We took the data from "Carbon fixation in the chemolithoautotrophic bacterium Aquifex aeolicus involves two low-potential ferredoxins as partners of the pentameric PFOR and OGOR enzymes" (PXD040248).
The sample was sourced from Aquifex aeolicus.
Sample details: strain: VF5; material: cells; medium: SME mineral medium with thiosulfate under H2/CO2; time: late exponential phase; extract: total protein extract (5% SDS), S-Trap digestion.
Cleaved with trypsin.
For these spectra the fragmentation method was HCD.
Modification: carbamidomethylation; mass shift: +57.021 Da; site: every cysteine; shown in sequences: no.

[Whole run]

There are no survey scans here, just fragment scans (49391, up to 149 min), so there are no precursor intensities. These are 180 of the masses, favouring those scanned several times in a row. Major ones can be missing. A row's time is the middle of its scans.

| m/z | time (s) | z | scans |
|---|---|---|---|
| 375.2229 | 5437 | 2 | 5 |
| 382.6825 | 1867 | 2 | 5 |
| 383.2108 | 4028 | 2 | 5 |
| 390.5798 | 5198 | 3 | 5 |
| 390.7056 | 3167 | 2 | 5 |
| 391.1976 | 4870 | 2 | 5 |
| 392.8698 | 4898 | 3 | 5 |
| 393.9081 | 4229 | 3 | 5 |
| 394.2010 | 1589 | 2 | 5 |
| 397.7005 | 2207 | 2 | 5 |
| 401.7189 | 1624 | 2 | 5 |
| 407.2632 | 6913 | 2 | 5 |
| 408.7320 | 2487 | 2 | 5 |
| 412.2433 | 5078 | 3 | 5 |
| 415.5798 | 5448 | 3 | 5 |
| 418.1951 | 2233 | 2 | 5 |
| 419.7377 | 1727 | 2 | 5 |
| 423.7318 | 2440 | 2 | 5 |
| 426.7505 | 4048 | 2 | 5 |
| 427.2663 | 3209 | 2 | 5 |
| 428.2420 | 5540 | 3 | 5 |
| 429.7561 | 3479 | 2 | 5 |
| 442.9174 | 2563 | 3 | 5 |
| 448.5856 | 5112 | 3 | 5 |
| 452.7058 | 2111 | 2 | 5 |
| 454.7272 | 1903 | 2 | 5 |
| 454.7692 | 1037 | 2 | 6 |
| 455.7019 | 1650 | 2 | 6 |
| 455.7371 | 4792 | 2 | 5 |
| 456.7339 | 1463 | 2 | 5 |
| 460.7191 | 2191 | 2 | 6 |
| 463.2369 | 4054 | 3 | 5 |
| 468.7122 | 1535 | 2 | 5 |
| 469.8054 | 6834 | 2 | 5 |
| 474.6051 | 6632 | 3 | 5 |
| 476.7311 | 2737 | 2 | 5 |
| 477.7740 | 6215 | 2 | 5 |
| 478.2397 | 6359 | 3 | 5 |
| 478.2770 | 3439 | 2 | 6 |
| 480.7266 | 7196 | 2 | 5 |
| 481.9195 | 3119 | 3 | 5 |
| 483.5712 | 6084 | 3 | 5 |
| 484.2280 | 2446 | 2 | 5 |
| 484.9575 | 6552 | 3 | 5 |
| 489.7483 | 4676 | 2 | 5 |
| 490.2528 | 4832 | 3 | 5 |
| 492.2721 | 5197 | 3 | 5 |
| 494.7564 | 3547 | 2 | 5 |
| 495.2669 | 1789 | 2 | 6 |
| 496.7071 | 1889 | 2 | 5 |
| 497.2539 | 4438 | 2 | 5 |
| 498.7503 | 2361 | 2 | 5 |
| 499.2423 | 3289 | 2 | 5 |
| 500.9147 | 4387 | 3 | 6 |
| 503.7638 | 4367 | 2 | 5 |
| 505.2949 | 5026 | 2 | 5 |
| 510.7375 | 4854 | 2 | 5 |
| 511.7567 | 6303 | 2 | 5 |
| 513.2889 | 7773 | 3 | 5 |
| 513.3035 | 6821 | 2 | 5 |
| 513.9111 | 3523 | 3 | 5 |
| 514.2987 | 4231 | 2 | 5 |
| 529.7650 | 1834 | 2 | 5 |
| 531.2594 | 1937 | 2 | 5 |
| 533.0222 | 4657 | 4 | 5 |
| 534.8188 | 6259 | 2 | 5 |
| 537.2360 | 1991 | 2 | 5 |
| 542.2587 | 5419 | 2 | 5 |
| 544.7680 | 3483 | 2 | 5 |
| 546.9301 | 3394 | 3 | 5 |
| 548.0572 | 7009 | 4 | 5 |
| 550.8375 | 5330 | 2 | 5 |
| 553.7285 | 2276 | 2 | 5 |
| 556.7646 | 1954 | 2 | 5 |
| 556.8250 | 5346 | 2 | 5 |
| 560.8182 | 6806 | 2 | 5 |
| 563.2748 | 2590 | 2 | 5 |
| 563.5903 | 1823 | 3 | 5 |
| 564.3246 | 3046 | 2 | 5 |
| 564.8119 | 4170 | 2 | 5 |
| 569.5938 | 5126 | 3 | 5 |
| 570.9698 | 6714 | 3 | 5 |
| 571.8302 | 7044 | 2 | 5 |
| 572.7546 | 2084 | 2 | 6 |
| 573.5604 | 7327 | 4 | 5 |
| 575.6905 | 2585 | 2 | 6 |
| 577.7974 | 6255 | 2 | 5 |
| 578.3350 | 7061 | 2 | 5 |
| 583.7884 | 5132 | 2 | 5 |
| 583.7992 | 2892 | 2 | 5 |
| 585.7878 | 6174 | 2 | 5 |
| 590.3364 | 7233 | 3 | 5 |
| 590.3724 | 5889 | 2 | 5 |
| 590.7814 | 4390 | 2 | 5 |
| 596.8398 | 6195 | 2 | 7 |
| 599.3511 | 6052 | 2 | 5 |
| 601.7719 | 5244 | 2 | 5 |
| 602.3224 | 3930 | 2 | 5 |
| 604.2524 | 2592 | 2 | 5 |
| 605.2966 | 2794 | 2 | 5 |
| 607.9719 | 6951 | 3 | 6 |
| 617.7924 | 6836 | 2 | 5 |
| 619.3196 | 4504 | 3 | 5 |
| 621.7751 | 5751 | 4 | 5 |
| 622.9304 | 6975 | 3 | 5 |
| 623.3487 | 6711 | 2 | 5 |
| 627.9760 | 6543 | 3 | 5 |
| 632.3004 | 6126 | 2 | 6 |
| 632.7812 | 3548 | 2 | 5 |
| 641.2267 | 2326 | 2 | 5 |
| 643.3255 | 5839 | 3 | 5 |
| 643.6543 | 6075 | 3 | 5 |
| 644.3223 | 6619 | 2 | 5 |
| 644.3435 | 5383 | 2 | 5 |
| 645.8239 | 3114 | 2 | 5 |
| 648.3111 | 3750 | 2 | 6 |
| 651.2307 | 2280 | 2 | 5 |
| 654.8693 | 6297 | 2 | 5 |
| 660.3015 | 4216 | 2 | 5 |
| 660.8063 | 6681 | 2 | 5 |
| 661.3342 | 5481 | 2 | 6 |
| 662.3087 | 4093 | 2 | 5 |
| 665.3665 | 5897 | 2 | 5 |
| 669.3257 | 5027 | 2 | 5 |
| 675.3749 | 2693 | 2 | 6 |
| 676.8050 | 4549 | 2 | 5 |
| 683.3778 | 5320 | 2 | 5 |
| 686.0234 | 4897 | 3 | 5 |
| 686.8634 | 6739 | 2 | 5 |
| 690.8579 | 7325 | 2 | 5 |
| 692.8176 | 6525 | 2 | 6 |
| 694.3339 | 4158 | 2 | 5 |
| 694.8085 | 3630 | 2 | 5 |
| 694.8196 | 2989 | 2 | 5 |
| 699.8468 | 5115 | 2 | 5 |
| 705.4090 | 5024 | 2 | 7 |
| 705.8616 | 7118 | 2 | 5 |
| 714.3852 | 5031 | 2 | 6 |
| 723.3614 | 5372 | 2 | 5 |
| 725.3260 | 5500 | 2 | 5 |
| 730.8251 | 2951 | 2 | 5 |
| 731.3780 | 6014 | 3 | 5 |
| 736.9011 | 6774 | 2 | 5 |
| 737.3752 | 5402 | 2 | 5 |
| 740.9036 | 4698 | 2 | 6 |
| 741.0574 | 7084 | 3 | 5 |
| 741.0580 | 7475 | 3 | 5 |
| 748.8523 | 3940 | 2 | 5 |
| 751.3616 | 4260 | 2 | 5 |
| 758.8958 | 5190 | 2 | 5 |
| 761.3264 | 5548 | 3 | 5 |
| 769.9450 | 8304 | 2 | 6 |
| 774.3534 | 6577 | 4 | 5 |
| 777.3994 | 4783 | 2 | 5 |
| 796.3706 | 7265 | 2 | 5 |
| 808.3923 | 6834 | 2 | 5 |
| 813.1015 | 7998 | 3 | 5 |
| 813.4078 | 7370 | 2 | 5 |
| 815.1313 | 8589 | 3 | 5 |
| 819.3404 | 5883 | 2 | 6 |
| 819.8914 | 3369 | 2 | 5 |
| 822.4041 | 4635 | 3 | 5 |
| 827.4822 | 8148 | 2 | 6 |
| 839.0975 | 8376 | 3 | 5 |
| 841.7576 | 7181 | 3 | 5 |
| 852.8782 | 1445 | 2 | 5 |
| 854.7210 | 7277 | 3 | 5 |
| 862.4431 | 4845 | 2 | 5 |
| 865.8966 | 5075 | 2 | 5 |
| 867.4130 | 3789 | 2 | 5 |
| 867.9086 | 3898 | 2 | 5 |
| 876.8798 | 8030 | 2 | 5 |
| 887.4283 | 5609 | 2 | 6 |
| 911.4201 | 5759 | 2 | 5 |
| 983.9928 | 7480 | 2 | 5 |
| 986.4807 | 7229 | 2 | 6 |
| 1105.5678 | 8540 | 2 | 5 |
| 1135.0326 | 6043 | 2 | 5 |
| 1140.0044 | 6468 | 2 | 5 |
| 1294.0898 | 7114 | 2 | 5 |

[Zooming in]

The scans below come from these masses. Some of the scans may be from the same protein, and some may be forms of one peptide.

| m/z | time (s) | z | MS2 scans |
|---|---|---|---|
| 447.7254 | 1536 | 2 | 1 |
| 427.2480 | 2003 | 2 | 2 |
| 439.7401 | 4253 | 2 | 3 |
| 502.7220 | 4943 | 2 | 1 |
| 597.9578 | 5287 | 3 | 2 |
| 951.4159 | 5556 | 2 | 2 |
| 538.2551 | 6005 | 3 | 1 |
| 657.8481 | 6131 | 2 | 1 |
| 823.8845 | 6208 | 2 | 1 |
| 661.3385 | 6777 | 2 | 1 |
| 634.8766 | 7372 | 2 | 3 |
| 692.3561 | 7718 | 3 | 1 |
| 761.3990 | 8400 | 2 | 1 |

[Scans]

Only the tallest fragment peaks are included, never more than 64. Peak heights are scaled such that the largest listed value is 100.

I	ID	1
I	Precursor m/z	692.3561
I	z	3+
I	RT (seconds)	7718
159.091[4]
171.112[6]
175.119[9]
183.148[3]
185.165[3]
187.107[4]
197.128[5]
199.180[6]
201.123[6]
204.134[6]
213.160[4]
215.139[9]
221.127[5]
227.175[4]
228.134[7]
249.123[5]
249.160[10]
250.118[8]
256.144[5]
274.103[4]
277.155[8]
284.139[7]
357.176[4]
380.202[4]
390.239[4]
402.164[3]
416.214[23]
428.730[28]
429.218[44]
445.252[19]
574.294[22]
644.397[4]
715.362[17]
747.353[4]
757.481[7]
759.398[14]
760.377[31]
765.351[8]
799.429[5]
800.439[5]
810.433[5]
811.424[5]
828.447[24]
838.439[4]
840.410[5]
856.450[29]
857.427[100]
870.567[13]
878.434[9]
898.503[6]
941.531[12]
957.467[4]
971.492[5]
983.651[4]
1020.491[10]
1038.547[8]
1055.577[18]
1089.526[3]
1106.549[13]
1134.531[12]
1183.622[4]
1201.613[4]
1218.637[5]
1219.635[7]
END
Top candidate: KETLNELINYPWEGNVR, confident
Fragment ions: 159.091 -> W immonium, 175.119 -> y1, 197.128 -> internal TL-H2O, 199.180 -> internal LI-CO, 215.139 -> internal TL, 227.175 -> internal LI, 228.134 -> internal LN, 256.144 -> internal PW-CO, 284.139 -> internal PW, 357.176 -> internal LNE, 429.218 -> y7++, 445.252 -> y4, 574.294 -> y5, 715.362 -> b6, 760.377 -> y6, 810.433 -> b7-H2O, 811.424 -> b7-NH3, 828.447 -> b7, 857.427 -> y7, 941.531 -> b8, 1020.491 -> y8, 1038.547 -> b9-NH3, 1055.577 -> b9, 1134.531 -> y9, 1201.613 -> b10-NH3, 1218.637 -> b10
Likely interfering peptide: EGNHDVLILDLPPTGESIR [z=3] - 759.398 -> y7, 765.351 -> b7, 856.450 -> y8, 878.434 -> b8, 1106.549 -> b10, 1219.635 -> b11

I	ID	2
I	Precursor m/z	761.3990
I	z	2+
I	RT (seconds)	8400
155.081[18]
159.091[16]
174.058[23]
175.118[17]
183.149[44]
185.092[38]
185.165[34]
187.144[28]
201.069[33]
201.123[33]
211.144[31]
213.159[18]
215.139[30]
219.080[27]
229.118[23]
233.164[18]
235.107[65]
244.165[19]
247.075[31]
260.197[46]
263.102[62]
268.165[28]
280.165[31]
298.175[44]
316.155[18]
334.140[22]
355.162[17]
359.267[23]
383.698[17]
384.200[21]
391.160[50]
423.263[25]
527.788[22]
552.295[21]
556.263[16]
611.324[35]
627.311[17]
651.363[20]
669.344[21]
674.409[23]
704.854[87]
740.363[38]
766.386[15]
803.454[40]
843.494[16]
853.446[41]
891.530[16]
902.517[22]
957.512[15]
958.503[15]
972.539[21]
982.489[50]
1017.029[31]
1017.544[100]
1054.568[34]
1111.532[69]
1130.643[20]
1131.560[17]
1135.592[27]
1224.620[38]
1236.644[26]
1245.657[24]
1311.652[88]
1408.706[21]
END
Top candidate: LPSLEELEGMYLK, confident
Fragment ions: 183.149 -> a2, 211.144 -> b2, 260.197 -> y2, 280.165 -> b3-H2O, 298.175 -> b3, 423.263 -> y3, 556.263 -> y9++, 611.324 -> y5, 669.344 -> b6, 704.854 -> y12++, 740.363 -> y6, 853.446 -> y7, 982.489 -> y8, 1111.532 -> y9, 1224.620 -> y10, 1311.652 -> y11, 1408.706 -> y12

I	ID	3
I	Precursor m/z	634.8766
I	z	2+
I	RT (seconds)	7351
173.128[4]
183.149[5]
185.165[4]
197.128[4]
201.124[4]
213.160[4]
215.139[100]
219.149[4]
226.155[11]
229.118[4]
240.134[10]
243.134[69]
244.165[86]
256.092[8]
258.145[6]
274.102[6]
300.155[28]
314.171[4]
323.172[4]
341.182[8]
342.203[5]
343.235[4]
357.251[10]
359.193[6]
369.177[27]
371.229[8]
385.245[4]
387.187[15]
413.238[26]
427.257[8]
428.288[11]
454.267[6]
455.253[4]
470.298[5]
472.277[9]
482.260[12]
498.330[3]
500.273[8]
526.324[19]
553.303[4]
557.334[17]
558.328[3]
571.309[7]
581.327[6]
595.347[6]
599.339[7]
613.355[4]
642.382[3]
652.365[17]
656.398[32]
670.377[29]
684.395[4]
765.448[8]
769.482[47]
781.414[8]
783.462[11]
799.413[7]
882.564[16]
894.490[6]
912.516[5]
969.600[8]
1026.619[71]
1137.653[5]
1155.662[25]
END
Top candidate: IEGSILVEAIPK, confident
Fragment ions: 173.128 -> internal SI-CO, 185.165 -> internal LV-CO, 201.124 -> internal SI, 213.160 -> internal LV, 215.139 -> a2, 226.155 -> y2-H2O, 229.118 -> internal VE, 240.134 -> internal GSI-H2O, 243.134 -> b2, 244.165 -> y2, 256.092 -> internal EGS-H2O, 258.145 -> internal GSI, 274.102 -> internal EGS, 300.155 -> b3, 314.171 -> internal EAI, 342.203 -> internal LVE, 357.251 -> y3, 359.193 -> a4, 369.177 -> b4-H2O, 371.229 -> internal GSIL, 385.245 -> y7++, 387.187 -> b4, 413.238 -> internal LVEA, 428.288 -> y4, 472.277 -> a5, 482.260 -> b5-H2O, 500.273 -> b5, 557.334 -> y5, 595.347 -> b6-H2O, 613.355 -> b6, 656.398 -> y6, 769.482 -> y7, 882.564 -> y8, 894.490 -> b9-H2O, 969.600 -> y9, 1026.619 -> y10, 1137.653 -> y11-H2O, 1155.662 -> y11

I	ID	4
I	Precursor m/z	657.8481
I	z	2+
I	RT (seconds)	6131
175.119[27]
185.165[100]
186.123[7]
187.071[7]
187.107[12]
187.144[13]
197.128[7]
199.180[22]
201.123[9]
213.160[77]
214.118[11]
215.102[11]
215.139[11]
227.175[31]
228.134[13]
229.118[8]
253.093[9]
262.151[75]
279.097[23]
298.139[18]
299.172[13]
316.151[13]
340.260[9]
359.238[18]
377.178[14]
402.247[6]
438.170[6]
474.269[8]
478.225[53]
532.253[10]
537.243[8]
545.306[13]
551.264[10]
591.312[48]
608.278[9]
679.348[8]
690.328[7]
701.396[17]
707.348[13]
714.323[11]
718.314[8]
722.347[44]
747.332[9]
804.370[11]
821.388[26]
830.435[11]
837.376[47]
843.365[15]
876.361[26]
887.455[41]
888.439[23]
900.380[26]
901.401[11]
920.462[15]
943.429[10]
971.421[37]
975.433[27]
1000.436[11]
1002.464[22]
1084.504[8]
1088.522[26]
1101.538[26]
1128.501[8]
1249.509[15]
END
Top candidate: ILLVEDDDNLR, probable
Fragment ions: 175.119 -> y1, 199.180 -> a2, 227.175 -> b2, 340.260 -> b3, 402.247 -> y3, 747.332 -> y6, 876.361 -> y7, 975.433 -> y8, 1088.522 -> y9

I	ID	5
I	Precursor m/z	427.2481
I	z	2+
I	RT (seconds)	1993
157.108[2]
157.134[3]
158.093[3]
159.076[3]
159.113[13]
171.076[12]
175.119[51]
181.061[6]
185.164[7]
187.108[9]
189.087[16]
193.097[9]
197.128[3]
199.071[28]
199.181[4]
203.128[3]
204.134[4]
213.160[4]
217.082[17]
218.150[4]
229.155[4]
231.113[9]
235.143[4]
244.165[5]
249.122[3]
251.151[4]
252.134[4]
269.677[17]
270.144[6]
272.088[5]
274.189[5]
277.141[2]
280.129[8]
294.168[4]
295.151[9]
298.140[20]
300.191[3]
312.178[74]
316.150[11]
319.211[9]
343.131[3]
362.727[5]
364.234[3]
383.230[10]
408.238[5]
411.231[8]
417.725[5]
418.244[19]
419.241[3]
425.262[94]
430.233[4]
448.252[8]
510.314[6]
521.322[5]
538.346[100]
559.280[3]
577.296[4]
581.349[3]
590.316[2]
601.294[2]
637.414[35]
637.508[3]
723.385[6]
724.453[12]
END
Top candidate: ESVLIHR, confident
Fragment ions: 157.108 -> y1-H2O, 158.093 -> y1-NH3, 159.113 -> internal SV-CO, 175.119 -> y1, 185.164 -> internal VL-CO, 187.108 -> internal SV, 189.087 -> a2, 199.071 -> b2-H2O, 213.160 -> internal VL, 217.082 -> b2, 251.151 -> internal IH, 269.677 -> y4++, 294.168 -> y2-H2O, 295.151 -> y2-NH3, 298.140 -> b3-H2O, 300.191 -> internal SVL, 312.178 -> y2, 316.150 -> b3, 319.211 -> y5++, 362.727 -> y6++, 364.234 -> internal LIH, 408.238 -> y3-NH3, 418.244 -> precursor-H2O++, 425.262 -> y3, 521.322 -> y4-NH3, 538.346 -> y4, 637.414 -> y5, 724.453 -> y6

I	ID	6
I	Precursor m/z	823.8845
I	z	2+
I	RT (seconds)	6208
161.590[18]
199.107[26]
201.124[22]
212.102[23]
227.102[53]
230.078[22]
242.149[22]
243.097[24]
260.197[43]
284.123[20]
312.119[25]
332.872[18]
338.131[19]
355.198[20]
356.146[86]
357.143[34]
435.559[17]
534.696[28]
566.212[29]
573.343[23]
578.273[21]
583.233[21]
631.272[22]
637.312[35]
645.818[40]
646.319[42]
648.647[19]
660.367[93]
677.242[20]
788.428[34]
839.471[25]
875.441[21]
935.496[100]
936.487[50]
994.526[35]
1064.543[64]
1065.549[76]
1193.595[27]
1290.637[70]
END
Top candidate: unknown

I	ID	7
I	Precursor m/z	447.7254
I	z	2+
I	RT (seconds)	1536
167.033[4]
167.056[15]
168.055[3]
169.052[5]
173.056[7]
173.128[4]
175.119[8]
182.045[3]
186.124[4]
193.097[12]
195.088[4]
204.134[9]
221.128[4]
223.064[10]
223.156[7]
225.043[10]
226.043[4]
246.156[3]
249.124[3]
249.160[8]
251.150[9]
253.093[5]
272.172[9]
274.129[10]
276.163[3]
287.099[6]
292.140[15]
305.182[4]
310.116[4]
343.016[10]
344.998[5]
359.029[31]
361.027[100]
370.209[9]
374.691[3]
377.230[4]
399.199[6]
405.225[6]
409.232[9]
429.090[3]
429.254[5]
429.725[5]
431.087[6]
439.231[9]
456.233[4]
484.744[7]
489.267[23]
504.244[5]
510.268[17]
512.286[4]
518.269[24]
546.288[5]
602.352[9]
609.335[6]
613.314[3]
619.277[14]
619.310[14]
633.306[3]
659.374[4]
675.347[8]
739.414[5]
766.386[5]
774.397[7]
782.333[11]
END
Top candidate: GAFTGANTR, probable
Fragment ions: 175.119 -> y1, 276.163 -> y2, 374.691 -> y7-H2O++, 518.269 -> y5, 619.277 -> b7, 619.310 -> y6, 766.386 -> y7

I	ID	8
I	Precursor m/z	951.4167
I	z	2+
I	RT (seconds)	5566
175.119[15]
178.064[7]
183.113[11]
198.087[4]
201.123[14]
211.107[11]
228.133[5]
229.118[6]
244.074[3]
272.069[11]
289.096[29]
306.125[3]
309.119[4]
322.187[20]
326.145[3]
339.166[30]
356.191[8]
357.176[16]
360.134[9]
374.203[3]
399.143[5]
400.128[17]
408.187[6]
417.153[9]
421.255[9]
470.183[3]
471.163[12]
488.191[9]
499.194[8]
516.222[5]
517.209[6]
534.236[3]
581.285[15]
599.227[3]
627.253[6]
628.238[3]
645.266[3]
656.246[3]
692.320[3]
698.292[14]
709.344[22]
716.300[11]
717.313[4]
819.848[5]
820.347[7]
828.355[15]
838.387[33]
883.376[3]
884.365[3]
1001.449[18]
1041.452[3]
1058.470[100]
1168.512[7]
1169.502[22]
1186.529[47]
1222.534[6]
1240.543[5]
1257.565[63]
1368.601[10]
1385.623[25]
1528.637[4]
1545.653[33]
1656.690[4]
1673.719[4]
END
Top candidate: EVQCQAQGYEQCVFR, confident
Fragment ions: 175.119 -> y1, 201.123 -> a2, 211.107 -> b2-H2O, 228.133 -> internal VQ, 229.118 -> b2, 289.096 -> internal QC, 322.187 -> y2, 339.166 -> b3-H2O, 357.176 -> b3, 360.134 -> internal CQA, 417.153 -> internal QCQ, 421.255 -> y3, 488.191 -> internal QCQA, 499.194 -> b4-H2O, 516.222 -> internal VQCQ, 517.209 -> b4, 581.285 -> y4, 627.253 -> b5-H2O, 628.238 -> b5-NH3, 645.266 -> b5, 692.320 -> y5-NH3, 698.292 -> b6-H2O, 709.344 -> y5, 716.300 -> b6, 828.355 -> y13-H2O++, 838.387 -> y6, 883.376 -> b8-H2O, 1001.449 -> y7, 1041.452 -> y8-NH3, 1058.470 -> y8, 1168.512 -> y9-H2O, 1169.502 -> y9-NH3, 1186.529 -> y9, 1240.543 -> y10-NH3, 1257.565 -> y10, 1368.601 -> y11-NH3, 1385.623 -> y11, 1528.637 -> y12-NH3, 1545.653 -> y12, 1656.690 -> y13-NH3, 1673.719 -> y13

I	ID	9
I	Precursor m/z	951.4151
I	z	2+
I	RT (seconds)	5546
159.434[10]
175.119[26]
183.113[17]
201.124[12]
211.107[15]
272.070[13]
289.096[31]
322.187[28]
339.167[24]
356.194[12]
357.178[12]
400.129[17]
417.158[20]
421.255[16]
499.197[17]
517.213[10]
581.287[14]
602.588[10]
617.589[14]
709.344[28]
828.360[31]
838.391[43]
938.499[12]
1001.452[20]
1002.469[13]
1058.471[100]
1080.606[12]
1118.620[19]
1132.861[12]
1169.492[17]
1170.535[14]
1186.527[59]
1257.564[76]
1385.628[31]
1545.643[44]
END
Same precursor as scan 8 and at about the same time. Recurring here: that scan's y5, y6, y7, y8, y9, y10, y11 and y12.
Top candidate: EVQCQAQGYEQCVFR, confident
Fragment ions: 175.119 -> y1, 201.124 -> a2, 211.107 -> b2-H2O, 289.096 -> internal QC, 322.187 -> y2, 339.167 -> b3-H2O, 357.178 -> b3, 421.255 -> y3, 499.197 -> b4-H2O, 517.213 -> b4, 581.287 -> y4, 709.344 -> y5, 828.360 -> y13-H2O++, 838.391 -> y6, 1001.452 -> y7, 1058.471 -> y8, 1169.492 -> y9-NH3, 1186.527 -> y9, 1257.564 -> y10, 1385.628 -> y11, 1545.643 -> y12

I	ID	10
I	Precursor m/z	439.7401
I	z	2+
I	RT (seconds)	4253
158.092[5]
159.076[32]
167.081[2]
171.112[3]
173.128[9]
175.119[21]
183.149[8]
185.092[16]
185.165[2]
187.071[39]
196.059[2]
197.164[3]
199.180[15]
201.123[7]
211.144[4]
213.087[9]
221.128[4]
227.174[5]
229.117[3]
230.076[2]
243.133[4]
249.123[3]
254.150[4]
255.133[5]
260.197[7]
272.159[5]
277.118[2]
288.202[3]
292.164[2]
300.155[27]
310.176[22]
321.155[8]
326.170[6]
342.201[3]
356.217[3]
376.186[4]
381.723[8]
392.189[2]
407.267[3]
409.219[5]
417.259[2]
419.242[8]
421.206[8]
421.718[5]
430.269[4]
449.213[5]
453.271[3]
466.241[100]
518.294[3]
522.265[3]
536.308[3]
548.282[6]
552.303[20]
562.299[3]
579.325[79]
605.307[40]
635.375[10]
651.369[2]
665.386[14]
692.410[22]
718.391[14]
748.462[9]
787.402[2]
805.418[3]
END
Top candidate: DALIGAYR, confident
Fragment ions: 158.092 -> y1-NH3, 159.076 -> a2, 171.112 -> internal IG, 175.119 -> y1, 187.071 -> b2, 199.180 -> internal LI-CO, 227.174 -> internal LI, 272.159 -> a3, 300.155 -> b3, 321.155 -> y2-NH3, 392.189 -> y3-NH3, 409.219 -> y3, 449.213 -> y4-NH3, 466.241 -> y4, 562.299 -> y5-NH3, 579.325 -> y5, 692.410 -> y6

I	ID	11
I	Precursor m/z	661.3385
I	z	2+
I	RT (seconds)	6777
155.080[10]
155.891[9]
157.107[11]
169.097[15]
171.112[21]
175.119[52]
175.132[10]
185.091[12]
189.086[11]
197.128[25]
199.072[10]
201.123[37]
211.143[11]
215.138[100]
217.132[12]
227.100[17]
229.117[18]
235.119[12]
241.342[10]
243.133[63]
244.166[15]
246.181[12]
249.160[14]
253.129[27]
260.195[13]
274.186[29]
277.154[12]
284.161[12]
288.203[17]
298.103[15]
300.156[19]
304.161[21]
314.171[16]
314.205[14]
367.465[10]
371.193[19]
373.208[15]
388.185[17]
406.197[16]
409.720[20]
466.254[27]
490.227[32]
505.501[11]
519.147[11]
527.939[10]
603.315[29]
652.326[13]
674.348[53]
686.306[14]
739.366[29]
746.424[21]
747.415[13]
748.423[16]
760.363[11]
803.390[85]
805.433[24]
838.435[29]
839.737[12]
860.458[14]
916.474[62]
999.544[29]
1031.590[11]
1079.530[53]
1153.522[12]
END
Top candidate: EIYLEALGEER, confident
Fragment ions: 157.107 -> y1-H2O, 171.112 -> internal LG, 175.119 -> y1, 215.138 -> a2, 243.133 -> b2, 249.160 -> internal IY-CO, 277.154 -> internal IY, 300.156 -> internal LGE, 304.161 -> y2, 314.171 -> internal LEA, 371.193 -> internal EALG, 388.185 -> b3-H2O, 406.197 -> b3, 490.227 -> y4, 603.315 -> y5, 652.326 -> precursor-H2O++, 674.348 -> y6, 803.390 -> y7, 916.474 -> y8, 1079.530 -> y9

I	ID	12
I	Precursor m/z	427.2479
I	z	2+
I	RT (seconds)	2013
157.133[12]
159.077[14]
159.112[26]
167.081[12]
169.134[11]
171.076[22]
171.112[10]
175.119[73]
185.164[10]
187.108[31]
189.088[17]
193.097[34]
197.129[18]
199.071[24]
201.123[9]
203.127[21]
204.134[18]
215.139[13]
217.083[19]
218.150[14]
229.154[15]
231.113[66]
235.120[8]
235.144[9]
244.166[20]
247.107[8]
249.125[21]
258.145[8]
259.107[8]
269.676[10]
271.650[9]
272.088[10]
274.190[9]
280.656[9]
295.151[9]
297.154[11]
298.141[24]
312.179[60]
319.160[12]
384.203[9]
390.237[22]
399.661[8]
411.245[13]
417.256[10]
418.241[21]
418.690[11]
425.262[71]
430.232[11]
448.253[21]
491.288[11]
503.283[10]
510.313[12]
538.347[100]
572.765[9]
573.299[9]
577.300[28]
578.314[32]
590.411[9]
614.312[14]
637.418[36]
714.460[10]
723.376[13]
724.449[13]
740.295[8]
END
The same precursor as scan 5 and at about the same time. Shared peaks include scan 5's b2, y1, y2, y3, y4, y4++, y5 and y6.
Top candidate: ESVLIHR, confident
Fragment ions: 175.119 -> y1, 189.088 -> a2, 199.071 -> b2-H2O, 217.083 -> b2, 269.676 -> y4++, 295.151 -> y2-NH3, 298.141 -> b3-H2O, 312.179 -> y2, 418.241 -> precursor-H2O++, 425.262 -> y3, 538.347 -> y4, 637.418 -> y5, 724.449 -> y6

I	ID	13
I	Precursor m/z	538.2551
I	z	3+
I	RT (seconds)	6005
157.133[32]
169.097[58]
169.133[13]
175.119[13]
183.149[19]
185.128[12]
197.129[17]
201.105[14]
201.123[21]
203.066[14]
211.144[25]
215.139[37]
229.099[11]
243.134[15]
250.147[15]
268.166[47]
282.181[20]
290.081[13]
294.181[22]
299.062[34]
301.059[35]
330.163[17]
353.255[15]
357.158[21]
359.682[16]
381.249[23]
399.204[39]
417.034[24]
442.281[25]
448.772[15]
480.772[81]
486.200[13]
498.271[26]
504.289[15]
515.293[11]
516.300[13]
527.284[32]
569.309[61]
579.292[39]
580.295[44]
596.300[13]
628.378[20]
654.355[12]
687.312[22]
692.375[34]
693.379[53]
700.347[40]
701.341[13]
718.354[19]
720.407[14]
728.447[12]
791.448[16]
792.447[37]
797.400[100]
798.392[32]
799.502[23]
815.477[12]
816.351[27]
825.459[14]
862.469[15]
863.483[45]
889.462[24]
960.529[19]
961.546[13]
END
Top candidate: SDKPVCEPMAGFFK, confident
Fragment ions: 203.066 -> b2, 294.181 -> y2, 357.158 -> internal PVC, 399.204 -> y7++, 486.200 -> internal PVCE, 498.271 -> y4, 527.284 -> b5, 569.309 -> y5, 687.312 -> b6, 700.347 -> y6, 797.400 -> y7, 816.351 -> b7
Likely interfering peptide: IPAVLGVM[+15.9949]TR [z=2] - 175.119 -> y1, 211.144 -> b2, 282.181 -> b3, 381.249 -> b4, 579.292 -> y5, 692.375 -> y6, 791.448 -> y7

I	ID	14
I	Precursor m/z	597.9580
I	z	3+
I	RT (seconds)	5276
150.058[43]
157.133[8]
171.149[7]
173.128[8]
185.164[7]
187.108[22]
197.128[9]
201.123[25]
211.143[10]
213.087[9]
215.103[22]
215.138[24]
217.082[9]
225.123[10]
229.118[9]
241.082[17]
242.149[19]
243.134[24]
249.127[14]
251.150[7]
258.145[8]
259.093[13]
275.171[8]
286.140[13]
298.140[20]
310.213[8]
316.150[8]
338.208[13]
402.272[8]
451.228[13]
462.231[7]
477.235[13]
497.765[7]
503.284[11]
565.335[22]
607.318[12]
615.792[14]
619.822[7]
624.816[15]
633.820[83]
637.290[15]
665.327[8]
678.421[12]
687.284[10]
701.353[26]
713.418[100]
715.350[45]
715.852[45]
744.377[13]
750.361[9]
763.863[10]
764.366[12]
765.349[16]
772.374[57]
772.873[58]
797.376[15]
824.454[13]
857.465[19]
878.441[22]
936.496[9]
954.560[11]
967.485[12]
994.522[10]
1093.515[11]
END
Top candidate: no peptide assigned

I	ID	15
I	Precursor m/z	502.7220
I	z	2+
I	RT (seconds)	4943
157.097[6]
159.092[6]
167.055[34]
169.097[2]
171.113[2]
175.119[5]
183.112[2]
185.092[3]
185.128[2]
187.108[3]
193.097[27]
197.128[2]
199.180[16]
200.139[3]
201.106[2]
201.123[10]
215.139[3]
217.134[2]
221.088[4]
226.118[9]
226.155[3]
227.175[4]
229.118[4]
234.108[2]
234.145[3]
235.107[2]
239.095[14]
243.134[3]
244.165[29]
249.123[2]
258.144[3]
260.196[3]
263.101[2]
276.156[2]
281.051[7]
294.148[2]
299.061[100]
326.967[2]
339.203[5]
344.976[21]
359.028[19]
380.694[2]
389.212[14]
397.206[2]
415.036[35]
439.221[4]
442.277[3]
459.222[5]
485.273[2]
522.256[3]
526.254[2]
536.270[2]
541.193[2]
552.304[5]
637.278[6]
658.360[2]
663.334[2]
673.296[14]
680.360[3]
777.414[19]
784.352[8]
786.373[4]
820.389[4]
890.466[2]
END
Top candidate: GYFDYDPK, likely
Fragment ions: 193.097 -> a2, 221.088 -> b2, 226.155 -> y2-H2O, 244.165 -> y2, 522.256 -> y4, 637.278 -> y5, 784.352 -> y6

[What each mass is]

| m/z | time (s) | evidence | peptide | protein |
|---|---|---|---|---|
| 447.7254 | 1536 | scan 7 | GAFTGANTR | ntrC3 |
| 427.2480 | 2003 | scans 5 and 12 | ESVLIHR | 4-vinyl reductase 4VR domain-containing protein (O67571) |
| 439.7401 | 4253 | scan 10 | DALIGAYR | 4-vinyl reductase 4VR domain-containing protein (O67571) |
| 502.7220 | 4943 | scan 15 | GYFDYDPK (uncertain) | 4-vinyl reductase 4VR domain-containing protein (O67571), if the peptide is right |
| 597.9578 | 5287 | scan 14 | unlabelled | - |
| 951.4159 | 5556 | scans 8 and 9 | EVQCQAQGYEQCVFR | 4-vinyl reductase 4VR domain-containing protein (O67571) |
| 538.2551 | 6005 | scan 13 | SDKPVCEPMAGFFK | 4-vinyl reductase 4VR domain-containing protein (O67571) |
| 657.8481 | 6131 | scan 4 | ILLVEDDDNLR | ntrC3 |
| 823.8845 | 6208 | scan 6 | unlabelled | - |
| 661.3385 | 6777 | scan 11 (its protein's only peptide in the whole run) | EIYLEALGEER | Amidohydrolase 3 domain-containing protein (O67410) (rests on one peptide) |
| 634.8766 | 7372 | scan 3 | IEGSILVEAIPK | 4-vinyl reductase 4VR domain-containing protein (O67571) |
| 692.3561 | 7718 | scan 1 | KETLNELINYPWEGNVR | ntrC3 |
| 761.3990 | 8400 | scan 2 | LPSLEELEGMYLK | ntrC3 |

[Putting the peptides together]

- Scans 1, 2, 4 and 7: 4 peptides of Transcriptional regulator (NtrC family) (ntrC3, O66596). These scans cover residues 2-12, 213-221, 333-349 and 388-400 of its 448 residues.
- Scans 3, 5, 8, 9, 10, 12 and 13: 5 peptides of 4-vinyl reductase 4VR domain-containing protein (aq_1655, O67571). These scans cover residues 35-49, 120-145 and 160-174 of its 182 residues. Scan 15 may belong here too.